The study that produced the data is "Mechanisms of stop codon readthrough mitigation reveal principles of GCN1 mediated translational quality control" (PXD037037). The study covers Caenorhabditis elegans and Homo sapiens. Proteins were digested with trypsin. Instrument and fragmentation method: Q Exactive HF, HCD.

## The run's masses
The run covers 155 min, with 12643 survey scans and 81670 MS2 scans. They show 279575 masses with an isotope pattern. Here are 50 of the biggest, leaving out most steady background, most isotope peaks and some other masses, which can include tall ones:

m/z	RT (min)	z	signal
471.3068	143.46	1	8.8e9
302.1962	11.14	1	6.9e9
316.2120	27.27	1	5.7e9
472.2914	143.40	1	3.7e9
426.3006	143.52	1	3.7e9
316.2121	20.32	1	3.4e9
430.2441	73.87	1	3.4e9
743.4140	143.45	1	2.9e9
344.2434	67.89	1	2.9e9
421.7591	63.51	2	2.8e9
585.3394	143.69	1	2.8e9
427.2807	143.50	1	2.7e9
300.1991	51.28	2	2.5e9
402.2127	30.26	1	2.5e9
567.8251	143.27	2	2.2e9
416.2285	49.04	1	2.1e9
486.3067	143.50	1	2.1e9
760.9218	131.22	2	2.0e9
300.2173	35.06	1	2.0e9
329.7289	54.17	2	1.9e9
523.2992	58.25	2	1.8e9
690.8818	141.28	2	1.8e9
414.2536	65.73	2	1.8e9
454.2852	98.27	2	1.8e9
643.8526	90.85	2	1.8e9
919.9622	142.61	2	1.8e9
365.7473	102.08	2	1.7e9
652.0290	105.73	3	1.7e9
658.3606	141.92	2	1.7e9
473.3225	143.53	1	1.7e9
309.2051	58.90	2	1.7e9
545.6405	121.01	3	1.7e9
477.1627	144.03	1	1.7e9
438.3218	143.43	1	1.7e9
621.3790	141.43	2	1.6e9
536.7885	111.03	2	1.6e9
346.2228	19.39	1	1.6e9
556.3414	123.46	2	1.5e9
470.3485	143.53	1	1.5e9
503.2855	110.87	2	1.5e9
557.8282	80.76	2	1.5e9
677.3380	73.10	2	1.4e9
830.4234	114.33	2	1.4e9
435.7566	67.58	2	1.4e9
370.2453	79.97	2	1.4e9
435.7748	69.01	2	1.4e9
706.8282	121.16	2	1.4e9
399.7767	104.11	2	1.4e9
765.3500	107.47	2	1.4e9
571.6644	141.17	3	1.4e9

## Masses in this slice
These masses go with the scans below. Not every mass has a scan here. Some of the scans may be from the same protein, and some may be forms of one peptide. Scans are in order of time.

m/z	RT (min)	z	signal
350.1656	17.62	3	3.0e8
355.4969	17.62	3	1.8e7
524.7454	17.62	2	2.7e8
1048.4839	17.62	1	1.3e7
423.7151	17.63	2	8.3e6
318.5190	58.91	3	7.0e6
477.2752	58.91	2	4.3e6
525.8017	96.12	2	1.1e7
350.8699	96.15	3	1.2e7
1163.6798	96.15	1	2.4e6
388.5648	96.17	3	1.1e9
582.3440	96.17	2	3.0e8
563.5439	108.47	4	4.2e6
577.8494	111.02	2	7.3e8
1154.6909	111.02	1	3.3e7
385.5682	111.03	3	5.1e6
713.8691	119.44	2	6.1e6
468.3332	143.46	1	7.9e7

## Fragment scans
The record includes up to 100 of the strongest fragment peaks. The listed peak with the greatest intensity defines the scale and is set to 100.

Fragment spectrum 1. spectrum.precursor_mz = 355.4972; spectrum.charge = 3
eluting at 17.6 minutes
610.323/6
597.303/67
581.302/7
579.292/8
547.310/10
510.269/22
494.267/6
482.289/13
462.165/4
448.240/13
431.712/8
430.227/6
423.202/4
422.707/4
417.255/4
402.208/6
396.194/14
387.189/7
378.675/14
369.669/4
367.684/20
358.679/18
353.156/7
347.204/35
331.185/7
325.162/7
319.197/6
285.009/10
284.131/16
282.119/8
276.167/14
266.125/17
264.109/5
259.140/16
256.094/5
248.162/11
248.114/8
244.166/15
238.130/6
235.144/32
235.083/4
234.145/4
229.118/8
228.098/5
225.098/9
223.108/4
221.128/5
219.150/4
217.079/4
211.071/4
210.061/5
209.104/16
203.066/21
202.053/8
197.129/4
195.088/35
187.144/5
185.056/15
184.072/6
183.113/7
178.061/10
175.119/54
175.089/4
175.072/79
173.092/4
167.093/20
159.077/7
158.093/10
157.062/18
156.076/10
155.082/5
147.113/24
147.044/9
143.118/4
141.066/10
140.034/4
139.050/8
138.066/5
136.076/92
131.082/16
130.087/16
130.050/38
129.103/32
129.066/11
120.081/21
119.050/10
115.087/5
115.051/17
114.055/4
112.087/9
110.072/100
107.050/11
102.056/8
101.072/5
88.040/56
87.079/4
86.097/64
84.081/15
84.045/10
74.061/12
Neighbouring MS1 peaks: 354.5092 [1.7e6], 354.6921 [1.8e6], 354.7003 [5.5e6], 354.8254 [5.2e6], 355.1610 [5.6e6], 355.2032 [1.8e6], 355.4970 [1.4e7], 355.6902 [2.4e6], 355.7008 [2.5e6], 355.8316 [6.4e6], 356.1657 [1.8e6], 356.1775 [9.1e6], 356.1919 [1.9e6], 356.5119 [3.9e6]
Assigned peaks: no ion series assigned
Suggested sequence: no reliable match

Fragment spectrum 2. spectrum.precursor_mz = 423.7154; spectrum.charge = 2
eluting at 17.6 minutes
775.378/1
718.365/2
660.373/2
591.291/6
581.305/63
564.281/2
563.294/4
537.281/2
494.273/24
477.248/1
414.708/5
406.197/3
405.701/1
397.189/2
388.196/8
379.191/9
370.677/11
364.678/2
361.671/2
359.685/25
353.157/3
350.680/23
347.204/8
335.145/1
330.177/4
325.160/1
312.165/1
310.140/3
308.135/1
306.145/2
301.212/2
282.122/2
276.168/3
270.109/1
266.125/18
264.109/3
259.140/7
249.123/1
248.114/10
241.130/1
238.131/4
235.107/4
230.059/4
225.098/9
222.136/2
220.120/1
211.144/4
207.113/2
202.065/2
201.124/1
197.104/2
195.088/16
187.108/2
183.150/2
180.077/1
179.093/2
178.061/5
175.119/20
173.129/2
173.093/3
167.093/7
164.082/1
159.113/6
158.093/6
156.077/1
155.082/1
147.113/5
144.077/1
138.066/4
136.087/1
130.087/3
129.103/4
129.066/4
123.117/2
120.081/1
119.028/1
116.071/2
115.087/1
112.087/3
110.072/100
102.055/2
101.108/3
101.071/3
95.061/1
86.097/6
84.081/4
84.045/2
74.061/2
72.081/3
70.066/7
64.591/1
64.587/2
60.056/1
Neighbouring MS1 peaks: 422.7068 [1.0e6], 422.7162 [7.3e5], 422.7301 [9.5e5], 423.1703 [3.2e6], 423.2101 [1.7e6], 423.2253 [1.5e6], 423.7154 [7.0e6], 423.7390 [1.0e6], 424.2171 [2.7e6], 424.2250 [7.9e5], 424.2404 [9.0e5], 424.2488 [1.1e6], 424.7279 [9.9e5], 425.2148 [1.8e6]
Assigned peaks: 74.061 imm T; 101.071 a2; 110.072 imm H; 112.087 imm R-NH3; 120.081 imm F; 129.066 b2; 155.082 internal AT-H2O; 158.093 y1-NH3; 167.093 internal GH-CO; 173.093 internal AT; 175.119 y1; 195.088 internal GH; 197.104 internal HS-CO; 207.113 internal SF-CO; 225.098 internal HS; 235.107 internal SF; 238.131 a3; 248.114 b3-H2O; 259.140 y2-NH3; 264.109 internal GHS-H2O; 266.125 b3; 276.168 y2; 282.122 internal GHS; 306.145 internal SFA; 325.160 a4; 330.177 y3-NH3; 335.145 b4-H2O; 347.204 y3; 350.680 y6-H2O 2+; 353.157 b4; 359.685 y6 2+; 379.191 y7-H2O 2+; 388.196 y7 2+; 414.708 parent-H2O 2+; 477.248 y4-NH3; 494.273 y4; 563.294 y5-H2O; 564.281 y5-NH3; 581.305 y5; 718.365 y6
Suggested sequence: AGHSFATR
How sure: 0.99

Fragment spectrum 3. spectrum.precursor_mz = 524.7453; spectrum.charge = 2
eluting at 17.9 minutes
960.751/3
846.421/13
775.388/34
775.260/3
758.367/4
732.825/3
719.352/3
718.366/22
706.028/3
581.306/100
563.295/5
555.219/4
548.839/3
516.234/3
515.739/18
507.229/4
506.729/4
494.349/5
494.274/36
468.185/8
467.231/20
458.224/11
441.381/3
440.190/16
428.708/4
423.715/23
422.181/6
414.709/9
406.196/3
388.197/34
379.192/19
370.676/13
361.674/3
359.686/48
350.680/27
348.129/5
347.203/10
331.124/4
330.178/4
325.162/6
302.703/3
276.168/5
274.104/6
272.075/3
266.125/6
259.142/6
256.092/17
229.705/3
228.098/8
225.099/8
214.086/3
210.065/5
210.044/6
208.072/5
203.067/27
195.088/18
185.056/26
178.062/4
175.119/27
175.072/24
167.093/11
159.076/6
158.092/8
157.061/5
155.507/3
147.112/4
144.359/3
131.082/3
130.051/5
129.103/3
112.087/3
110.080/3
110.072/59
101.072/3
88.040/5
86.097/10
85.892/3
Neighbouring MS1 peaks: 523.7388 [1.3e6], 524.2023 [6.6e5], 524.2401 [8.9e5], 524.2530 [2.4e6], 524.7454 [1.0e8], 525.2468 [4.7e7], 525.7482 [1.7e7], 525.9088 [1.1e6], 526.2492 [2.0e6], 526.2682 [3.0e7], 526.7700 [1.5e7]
Relative to scan 2, the neutral mass is about 202.06 Da heavier. The two peak together, so the shorter may have broken off the longer in the ion source. Recurring here: that scan's y1, y2, y3, y4, y5, y6, y6 2+ and y7 2+. Shifted by that mass: that scan's b2 to 331.124 (b4 here), b3 to 468.185 (b5 here), b4 to 555.219 (b6 here).
Assigned peaks: 88.040 a1; 110.072 imm H; 112.087 imm R-NH3; 131.082 internal SA-CO; 158.092 y1-NH3; 159.076 internal SA; 167.093 internal GH-CO; 175.072 a2; 175.119 y1; 185.056 b2-H2O; 195.088 internal GH; 203.067 b2; 225.099 internal HS; 256.092 b3-H2O; 259.142 y2-NH3; 266.125 internal AGH; 274.104 b3; 276.168 y2; 330.178 y3-NH3; 331.124 b4; 347.203 y3; 350.680 y6-H2O 2+; 359.686 y6 2+; 379.192 y7-H2O 2+; 388.197 y7 2+; 414.709 y8-H2O 2+; 423.715 y8 2+; 440.190 a5; 458.224 y9-H2O 2+; 467.231 y9 2+; 468.185 b5; 494.274 y4; 515.739 parent-H2O 2+; 516.234 parent-NH3 2+; 555.219 b6; 563.295 y5-H2O; 581.306 y5; 718.366 y6; 758.367 y7-NH3; 775.388 y7; 846.421 y8
Suggested sequence: DSAGHSFATR
How sure: 0.99

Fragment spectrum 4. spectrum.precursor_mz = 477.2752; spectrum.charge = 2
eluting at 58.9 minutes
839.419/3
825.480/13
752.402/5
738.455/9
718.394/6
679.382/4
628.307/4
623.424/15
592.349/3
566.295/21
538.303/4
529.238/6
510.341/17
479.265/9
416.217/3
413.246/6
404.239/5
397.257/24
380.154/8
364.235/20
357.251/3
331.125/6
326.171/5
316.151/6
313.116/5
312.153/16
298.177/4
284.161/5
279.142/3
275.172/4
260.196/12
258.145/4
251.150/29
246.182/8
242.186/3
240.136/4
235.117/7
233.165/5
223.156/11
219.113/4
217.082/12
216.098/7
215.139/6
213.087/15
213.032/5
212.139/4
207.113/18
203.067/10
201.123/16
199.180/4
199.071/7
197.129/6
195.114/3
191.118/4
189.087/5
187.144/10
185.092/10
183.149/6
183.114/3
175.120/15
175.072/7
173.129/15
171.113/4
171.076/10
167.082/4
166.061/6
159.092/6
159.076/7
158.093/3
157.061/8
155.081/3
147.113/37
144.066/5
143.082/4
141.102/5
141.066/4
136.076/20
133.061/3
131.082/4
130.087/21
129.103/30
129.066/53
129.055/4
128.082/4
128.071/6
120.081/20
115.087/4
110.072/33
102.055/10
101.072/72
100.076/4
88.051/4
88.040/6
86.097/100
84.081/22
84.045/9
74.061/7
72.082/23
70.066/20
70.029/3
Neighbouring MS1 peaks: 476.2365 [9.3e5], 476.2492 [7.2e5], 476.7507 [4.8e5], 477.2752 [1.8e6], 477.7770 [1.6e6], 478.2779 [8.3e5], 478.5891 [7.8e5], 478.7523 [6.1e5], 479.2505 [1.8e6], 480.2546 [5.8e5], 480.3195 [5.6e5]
Assigned peaks: 84.081 imm K-NH3; 86.097 imm L/I; 88.040 imm D; 101.072 a2; 110.072 imm H; 129.066 b2; 129.103 y1-H2O; 130.087 y1-NH3; 147.113 y1; 216.098 b3; 242.186 y2-H2O; 260.196 y2; 313.116 b4-H2O; 316.151 internal SDI; 331.125 b4; 364.235 internal IIH; 397.257 y3; 404.239 y7-H2O 2+; 413.246 y7 2+; 479.265 internal DIIH; 510.341 y4; 623.424 y5; 738.455 y6; 825.480 y7
Suggested sequence: GASDIIHIK
How sure: 0.99

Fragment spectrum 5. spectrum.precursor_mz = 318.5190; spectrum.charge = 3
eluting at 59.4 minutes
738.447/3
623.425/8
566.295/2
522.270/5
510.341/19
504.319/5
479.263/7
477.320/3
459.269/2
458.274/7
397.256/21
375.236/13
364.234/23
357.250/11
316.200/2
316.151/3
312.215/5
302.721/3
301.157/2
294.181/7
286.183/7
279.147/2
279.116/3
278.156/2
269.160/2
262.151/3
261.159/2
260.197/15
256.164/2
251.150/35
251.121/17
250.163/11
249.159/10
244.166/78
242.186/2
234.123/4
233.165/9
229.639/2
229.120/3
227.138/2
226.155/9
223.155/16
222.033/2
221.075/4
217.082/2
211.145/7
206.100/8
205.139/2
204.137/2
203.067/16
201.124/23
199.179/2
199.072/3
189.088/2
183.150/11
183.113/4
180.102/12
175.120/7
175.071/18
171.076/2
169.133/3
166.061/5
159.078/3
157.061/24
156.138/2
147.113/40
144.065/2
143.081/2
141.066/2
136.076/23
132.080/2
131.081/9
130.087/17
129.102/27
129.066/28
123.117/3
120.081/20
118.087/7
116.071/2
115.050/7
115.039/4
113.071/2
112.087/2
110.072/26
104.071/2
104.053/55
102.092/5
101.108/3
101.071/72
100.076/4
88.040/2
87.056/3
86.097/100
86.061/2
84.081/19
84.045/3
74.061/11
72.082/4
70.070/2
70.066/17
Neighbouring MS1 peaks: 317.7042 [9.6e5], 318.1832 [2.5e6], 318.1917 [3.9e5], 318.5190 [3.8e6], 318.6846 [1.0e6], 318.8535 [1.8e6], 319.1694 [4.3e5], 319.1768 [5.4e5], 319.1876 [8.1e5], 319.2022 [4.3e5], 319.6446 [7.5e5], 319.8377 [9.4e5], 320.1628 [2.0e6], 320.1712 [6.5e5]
Same neutral mass as scan 4, in a different charge state and at about the same time. Shared peaks include scan 4's b2, y1, y2, y3, y4, y5 and y6.
Assigned peaks: 74.061 y1 2+; 84.081 imm K-NH3; 86.097 imm L/I; 88.040 imm D; 101.071 a2; 101.108 imm K; 110.072 imm H; 129.066 b2; 129.102 y1-H2O; 130.087 y1-NH3; 147.113 y1; 242.186 y2-H2O; 260.197 y2; 312.215 y5 2+; 316.151 internal SDI; 364.234 internal IIH; 397.256 y3; 477.320 internal IIHI; 479.263 internal DIIH; 510.341 y4; 623.425 y5; 738.447 y6
Suggested sequence: GASDIIHIK
How sure: 0.99

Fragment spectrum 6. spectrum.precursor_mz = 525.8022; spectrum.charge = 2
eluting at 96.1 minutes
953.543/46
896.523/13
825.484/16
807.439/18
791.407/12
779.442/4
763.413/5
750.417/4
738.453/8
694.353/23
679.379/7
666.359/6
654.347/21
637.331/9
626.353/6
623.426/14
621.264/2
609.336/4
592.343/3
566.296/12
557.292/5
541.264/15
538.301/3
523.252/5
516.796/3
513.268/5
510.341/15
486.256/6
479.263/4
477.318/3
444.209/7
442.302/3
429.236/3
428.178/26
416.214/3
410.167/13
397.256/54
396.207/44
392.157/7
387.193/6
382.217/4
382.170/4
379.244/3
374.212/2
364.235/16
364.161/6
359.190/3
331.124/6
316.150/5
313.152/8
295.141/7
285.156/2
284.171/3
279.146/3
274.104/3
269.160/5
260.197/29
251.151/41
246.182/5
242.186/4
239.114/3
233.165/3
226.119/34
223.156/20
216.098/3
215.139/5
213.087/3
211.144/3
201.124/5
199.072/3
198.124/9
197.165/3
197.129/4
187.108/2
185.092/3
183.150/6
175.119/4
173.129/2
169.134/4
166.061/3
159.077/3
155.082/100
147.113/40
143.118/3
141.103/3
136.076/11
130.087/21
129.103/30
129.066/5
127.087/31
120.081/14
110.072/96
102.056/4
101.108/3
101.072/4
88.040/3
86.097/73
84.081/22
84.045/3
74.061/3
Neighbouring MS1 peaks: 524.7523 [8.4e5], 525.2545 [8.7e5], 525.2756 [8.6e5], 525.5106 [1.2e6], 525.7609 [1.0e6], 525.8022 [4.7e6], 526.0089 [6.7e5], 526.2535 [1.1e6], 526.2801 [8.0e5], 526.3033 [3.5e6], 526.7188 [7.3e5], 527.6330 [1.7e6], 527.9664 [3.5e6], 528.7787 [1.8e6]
Relative to scan 4, this peptide measures about 97.05 Da heavier. Shared peaks include scan 4's y1, y2, y3, y4, y5, y6 and y7. Moved by the same mass: scan 4's b2 to 226.119 (b3 here), b3 to 313.152 (b4 here), b4 to 428.178 (b5 here).
Assigned peaks: 84.081 imm K-NH3; 86.097 imm L/I; 88.040 imm D; 101.072 internal GA-CO; 101.108 imm K; 110.072 imm H; 127.087 a2; 129.066 internal GA; 129.103 y1-H2O; 130.087 y1-NH3; 147.113 y1; 155.082 b2; 159.077 internal AS; 198.124 a3; 216.098 internal GAS; 223.156 internal IH-CO; 226.119 b3; 242.186 y2-H2O; 251.151 internal IH; 260.197 y2; 274.104 internal ASD; 285.156 a4; 295.141 b4-H2O; 313.152 b4; 316.150 internal SDI; 331.124 internal GASD; 364.235 internal IIH; 379.244 y3-H2O; 396.207 b8 2+; 397.256 y3; 410.167 b5-H2O; 428.178 b5; 429.236 internal SDII; 477.318 internal IIHI; 479.263 internal DIIH; 510.341 y4; 513.268 a6; 516.796 parent-H2O 2+; 523.252 b6-H2O; 541.264 b6; 623.426 y5; 626.353 a7; 654.347 b7; 738.453 y6; 763.413 a8; 791.407 b8; 825.484 y7; 896.523 y8; 953.543 y9
Suggested sequence: PGASDIIHIK
How sure: 0.99

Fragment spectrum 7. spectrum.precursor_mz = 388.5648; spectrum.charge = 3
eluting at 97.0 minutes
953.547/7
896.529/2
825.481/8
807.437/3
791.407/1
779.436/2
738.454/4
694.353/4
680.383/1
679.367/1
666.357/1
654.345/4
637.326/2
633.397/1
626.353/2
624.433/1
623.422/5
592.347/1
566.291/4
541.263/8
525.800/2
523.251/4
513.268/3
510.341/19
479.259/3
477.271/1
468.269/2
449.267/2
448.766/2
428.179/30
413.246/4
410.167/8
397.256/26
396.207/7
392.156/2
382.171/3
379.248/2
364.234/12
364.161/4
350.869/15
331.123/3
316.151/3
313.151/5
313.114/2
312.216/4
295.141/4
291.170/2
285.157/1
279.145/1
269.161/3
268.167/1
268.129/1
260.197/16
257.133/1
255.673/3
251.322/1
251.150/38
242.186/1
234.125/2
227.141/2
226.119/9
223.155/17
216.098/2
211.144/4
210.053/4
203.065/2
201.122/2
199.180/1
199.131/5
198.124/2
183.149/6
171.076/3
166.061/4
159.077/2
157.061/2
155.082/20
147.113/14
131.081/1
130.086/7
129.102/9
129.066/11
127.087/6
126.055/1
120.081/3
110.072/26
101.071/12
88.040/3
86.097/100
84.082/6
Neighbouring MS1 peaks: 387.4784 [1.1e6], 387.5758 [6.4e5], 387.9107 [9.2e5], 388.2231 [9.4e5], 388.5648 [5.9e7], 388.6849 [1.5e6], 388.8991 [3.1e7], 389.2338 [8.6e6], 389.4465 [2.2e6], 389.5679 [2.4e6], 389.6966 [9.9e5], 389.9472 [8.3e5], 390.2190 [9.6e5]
Against scan 6, the neutral mass is about 113.08 Da heavier. Shared peaks include that scan's y2, y3, y4, y5, y6, y7, y8 and y9. Shifted by that mass: that scan's b2 to 268.167 (b3 here), b5 to 541.263 (b6 here), b6 to 654.345 (b7 here).
Assigned peaks: 84.082 imm K-NH3; 86.097 imm L/I; 88.040 imm D; 101.071 internal GA-CO; 110.072 imm H; 127.087 internal PG-CO; 129.066 internal GA; 129.102 y1-H2O; 130.086 y1-NH3; 131.081 internal AS-CO; 147.113 y1; 155.082 internal PG; 159.077 internal AS; 183.149 a2; 199.131 y3 2+; 203.065 internal SD; 211.144 b2; 216.098 internal GAS; 223.155 internal IH-CO; 226.119 internal PGA; 242.186 y2-H2O; 251.150 internal IH; 255.673 y4 2+; 260.197 y2; 268.167 b3; 312.216 y5 2+; 313.151 internal PGAS; 316.151 internal SDI; 331.123 internal GASD; 350.869 y10 3+; 364.234 internal IIH; 379.248 y3-H2O; 397.256 y3; 413.246 y7 2+; 428.179 internal PGASD; 448.766 y8 2+; 449.267 y8 2+ isotope; 468.269 y9-H2O 2+; 477.271 y9 2+; 479.259 internal DIIH; 510.341 y4; 513.268 a6; 523.251 b6-H2O; 525.800 y10 2+; 541.263 b6; 623.422 y5; 626.353 a7; 654.345 b7; 738.454 y6; 825.481 y7; 896.529 y8; 953.547 y9
Suggested sequence: LPGASDIIHIK
How sure: 0.99

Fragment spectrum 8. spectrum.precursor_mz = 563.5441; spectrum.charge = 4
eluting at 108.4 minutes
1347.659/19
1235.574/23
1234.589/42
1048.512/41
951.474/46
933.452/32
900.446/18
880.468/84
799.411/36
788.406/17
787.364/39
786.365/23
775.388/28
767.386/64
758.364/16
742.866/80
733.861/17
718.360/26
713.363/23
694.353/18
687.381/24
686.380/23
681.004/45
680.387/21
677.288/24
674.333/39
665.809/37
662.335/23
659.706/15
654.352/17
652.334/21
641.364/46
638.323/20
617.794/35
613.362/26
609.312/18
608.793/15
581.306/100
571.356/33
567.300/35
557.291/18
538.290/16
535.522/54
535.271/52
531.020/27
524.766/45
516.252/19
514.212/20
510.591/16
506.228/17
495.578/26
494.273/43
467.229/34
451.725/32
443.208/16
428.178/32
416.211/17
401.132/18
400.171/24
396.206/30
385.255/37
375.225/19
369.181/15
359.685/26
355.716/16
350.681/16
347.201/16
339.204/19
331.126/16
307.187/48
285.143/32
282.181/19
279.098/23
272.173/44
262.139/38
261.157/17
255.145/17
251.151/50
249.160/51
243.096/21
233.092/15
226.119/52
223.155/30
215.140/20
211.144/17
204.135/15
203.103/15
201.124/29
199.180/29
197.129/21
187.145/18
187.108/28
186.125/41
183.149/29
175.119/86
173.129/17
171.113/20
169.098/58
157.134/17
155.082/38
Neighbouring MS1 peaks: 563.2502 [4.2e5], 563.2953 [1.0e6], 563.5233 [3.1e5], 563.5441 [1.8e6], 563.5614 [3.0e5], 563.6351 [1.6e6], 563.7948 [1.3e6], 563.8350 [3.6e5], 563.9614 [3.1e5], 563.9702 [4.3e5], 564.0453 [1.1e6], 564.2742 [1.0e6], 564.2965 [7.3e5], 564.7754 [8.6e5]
Against scan 7, this peptide measures about 1087.47 Da heavier. Shared peaks include that scan's b2 and b7. Shifted by that mass, divided by the ion's charge: scan 7's y1 to 1234.589 (y11 here), y2 to 1347.659 (y12 here), y3 2+ to 742.866 (y13 2+ here), y4 2+ to 799.411 (y14 2+ here), y10 3+ to 713.363 (y20 3+ here).
Assigned peaks: 175.119 y1; 183.149 a2; 211.144 b2; 226.119 internal PGA; 331.126 internal GASD; 339.204 b4; 347.201 y3; 350.681 y6-H2O 2+; 359.685 y6 2+; 428.178 internal PGASD; 467.229 y9 2+; 494.273 y4; 495.578 y13 3+; 535.271 y20 4+; 535.522 y20 4+ isotope; 581.306 y5; 608.793 y11-H2O 2+; 609.312 y16 3+; 617.794 y11 2+; 638.323 y17 3+; 654.352 b7; 674.333 y12 2+; 681.004 y19 3+; 694.353 b13-H2O 2+; 713.363 y20 3+; 718.360 y6; 733.861 y13-H2O 2+; 742.866 y13 2+; 758.364 y7-NH3; 767.386 b15 2+; 775.388 y7; 799.411 y14 2+; 933.452 y9; 1234.589 y11; 1347.659 y12
Suggested sequence: LPGASDIIHIK[Carboxymethyl]DSAGHSFATR
How sure: 0.75
Other possibilities: other (confidence 0.25)

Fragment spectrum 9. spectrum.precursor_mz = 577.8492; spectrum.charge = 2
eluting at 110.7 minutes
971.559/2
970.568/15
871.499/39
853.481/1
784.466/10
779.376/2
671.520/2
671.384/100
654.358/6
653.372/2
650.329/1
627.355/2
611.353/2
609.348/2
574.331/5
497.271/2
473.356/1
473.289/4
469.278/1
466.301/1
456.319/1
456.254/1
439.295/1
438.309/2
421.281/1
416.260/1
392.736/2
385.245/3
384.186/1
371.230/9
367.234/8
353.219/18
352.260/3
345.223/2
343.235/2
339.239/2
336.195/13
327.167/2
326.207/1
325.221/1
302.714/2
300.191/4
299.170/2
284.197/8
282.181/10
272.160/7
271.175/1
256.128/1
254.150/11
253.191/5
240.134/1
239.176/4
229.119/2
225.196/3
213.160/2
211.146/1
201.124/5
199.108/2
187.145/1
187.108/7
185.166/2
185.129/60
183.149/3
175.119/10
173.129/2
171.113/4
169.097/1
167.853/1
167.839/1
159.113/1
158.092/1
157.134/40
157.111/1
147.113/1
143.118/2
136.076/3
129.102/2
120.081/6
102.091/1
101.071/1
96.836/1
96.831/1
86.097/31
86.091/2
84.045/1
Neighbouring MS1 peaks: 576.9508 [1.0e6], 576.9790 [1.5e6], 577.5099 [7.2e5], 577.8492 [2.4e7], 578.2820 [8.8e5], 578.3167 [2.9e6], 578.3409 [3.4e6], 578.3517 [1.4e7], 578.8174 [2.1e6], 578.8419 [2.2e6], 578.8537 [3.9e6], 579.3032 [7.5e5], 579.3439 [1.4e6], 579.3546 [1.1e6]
Assigned peaks: 86.097 imm L/I; 143.118 internal GI-CO; 157.134 a2; 158.092 y1-NH3; 159.113 internal VS-CO; 169.097 internal VS-H2O; 171.113 internal GI; 173.129 internal SL-CO; 175.119 y1; 183.149 internal LP-CO; 185.129 b2; 185.166 internal LV-CO; 187.108 internal VS; 199.108 internal PT; 201.124 internal SL; 211.146 internal LP; 213.160 internal LV; 256.128 internal PTG; 271.175 y2-NH3; 282.181 internal LVS-H2O; 284.197 b3; 299.170 internal GAGI; 300.191 internal LVS; 327.167 internal PTGA; 336.195 y7 2+; 343.235 a4; 345.223 y3; 353.219 b4-H2O; 371.230 b4; 384.186 internal PTGAG; 392.736 y8 2+; 416.260 y4; 456.254 y5-NH3; 466.301 b5-H2O; 473.289 y5; 497.271 internal PTGAGI; 574.331 y6; 653.372 y7-H2O; 654.358 y7-NH3; 671.384 y7; 784.466 y8; 853.481 y9-H2O; 871.499 y9; 970.568 y10
Suggested sequence: ALVSLPTGAGIR
How sure: 0.99

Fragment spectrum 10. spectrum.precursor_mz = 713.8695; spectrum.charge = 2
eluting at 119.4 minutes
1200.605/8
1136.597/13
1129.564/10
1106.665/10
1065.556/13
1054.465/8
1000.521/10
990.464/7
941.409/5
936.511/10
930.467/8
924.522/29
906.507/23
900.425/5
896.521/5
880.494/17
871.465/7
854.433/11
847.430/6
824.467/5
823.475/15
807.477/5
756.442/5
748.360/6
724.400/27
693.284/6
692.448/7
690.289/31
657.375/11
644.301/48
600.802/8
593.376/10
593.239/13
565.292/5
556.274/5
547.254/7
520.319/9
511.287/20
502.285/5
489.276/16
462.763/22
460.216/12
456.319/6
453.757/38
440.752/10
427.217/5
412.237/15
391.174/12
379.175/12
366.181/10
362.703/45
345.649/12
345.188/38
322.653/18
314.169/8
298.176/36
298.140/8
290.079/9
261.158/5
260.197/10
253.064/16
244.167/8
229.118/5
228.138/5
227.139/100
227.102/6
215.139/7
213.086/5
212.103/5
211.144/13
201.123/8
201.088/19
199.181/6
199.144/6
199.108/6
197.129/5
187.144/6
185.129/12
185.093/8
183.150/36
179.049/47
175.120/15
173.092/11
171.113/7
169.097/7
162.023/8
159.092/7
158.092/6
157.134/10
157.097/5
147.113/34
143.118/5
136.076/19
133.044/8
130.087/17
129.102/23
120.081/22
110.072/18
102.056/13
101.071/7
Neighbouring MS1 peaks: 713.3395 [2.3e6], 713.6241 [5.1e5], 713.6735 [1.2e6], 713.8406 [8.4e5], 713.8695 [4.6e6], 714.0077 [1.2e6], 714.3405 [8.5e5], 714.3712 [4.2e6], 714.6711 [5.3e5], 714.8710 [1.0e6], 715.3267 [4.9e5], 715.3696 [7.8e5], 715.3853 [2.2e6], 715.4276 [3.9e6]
Assigned peaks: 102.056 imm E; 110.072 imm H; 129.102 y1-H2O; 130.087 y1-NH3; 147.113 y1; 199.144 a2; 227.139 b2; 260.197 y2; 298.176 b3; 314.169 internal LAE; 427.217 b4; 456.319 y4-CH4SO; 520.319 y4; 556.274 y9-H2O 2+; 565.292 y9 2+; 593.376 y5-CH4SO; 600.802 y10 2+; 657.375 y5; 692.448 y6-CH4SO; 756.442 y6; 807.477 y7-CH4SO; 854.433 y7-NH3; 871.465 y7; 936.511 y8-CH4SO; 1000.521 y8; 1054.465 b9; 1065.556 y9-CH4SO; 1129.564 y9; 1136.597 y10-CH4SO; 1200.605 y10
Suggested sequence: [Acetyl]-ALAEEDVHM[Oxidation]IIK
How sure: 0.99

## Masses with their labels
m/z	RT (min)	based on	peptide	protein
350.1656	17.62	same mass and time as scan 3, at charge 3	DSAGHSFATR	rps-4
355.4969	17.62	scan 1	unknown	-
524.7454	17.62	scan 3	DSAGHSFATR	rps-4
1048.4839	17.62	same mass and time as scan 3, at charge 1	DSAGHSFATR	rps-4
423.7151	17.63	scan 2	AGHSFATR	rps-4
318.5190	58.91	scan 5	GASDIIHIK	rps-4
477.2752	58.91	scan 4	GASDIIHIK	rps-4
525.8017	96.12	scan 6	PGASDIIHIK	rps-4
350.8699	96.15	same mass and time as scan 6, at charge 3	PGASDIIHIK	rps-4
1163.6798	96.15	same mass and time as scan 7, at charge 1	LPGASDIIHIK	rps-4
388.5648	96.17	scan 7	LPGASDIIHIK	rps-4
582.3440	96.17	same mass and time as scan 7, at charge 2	LPGASDIIHIK	rps-4
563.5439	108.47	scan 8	LPGASDIIHIK[Carboxymethyl]DSAGHSFATR (uncertain)	rps-4, if the peptide is right
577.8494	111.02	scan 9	ALVSLPTGAGIR	rps-4
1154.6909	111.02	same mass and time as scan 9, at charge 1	ALVSLPTGAGIR	rps-4
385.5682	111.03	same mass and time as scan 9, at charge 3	ALVSLPTGAGIR	rps-4
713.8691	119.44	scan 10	[Acetyl]-ALAEEDVHM[Oxidation]IIK	dylt-1
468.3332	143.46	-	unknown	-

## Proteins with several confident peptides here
- Scans 2, 3, 4, 5, 6, 7 and 9: 6 peptides of Small ribosomal subunit protein eS4 (rps-4, Q9N3X2). These scans cover residues 200-220 and 233-244 of its 259 residues. Scan 8 may belong here too.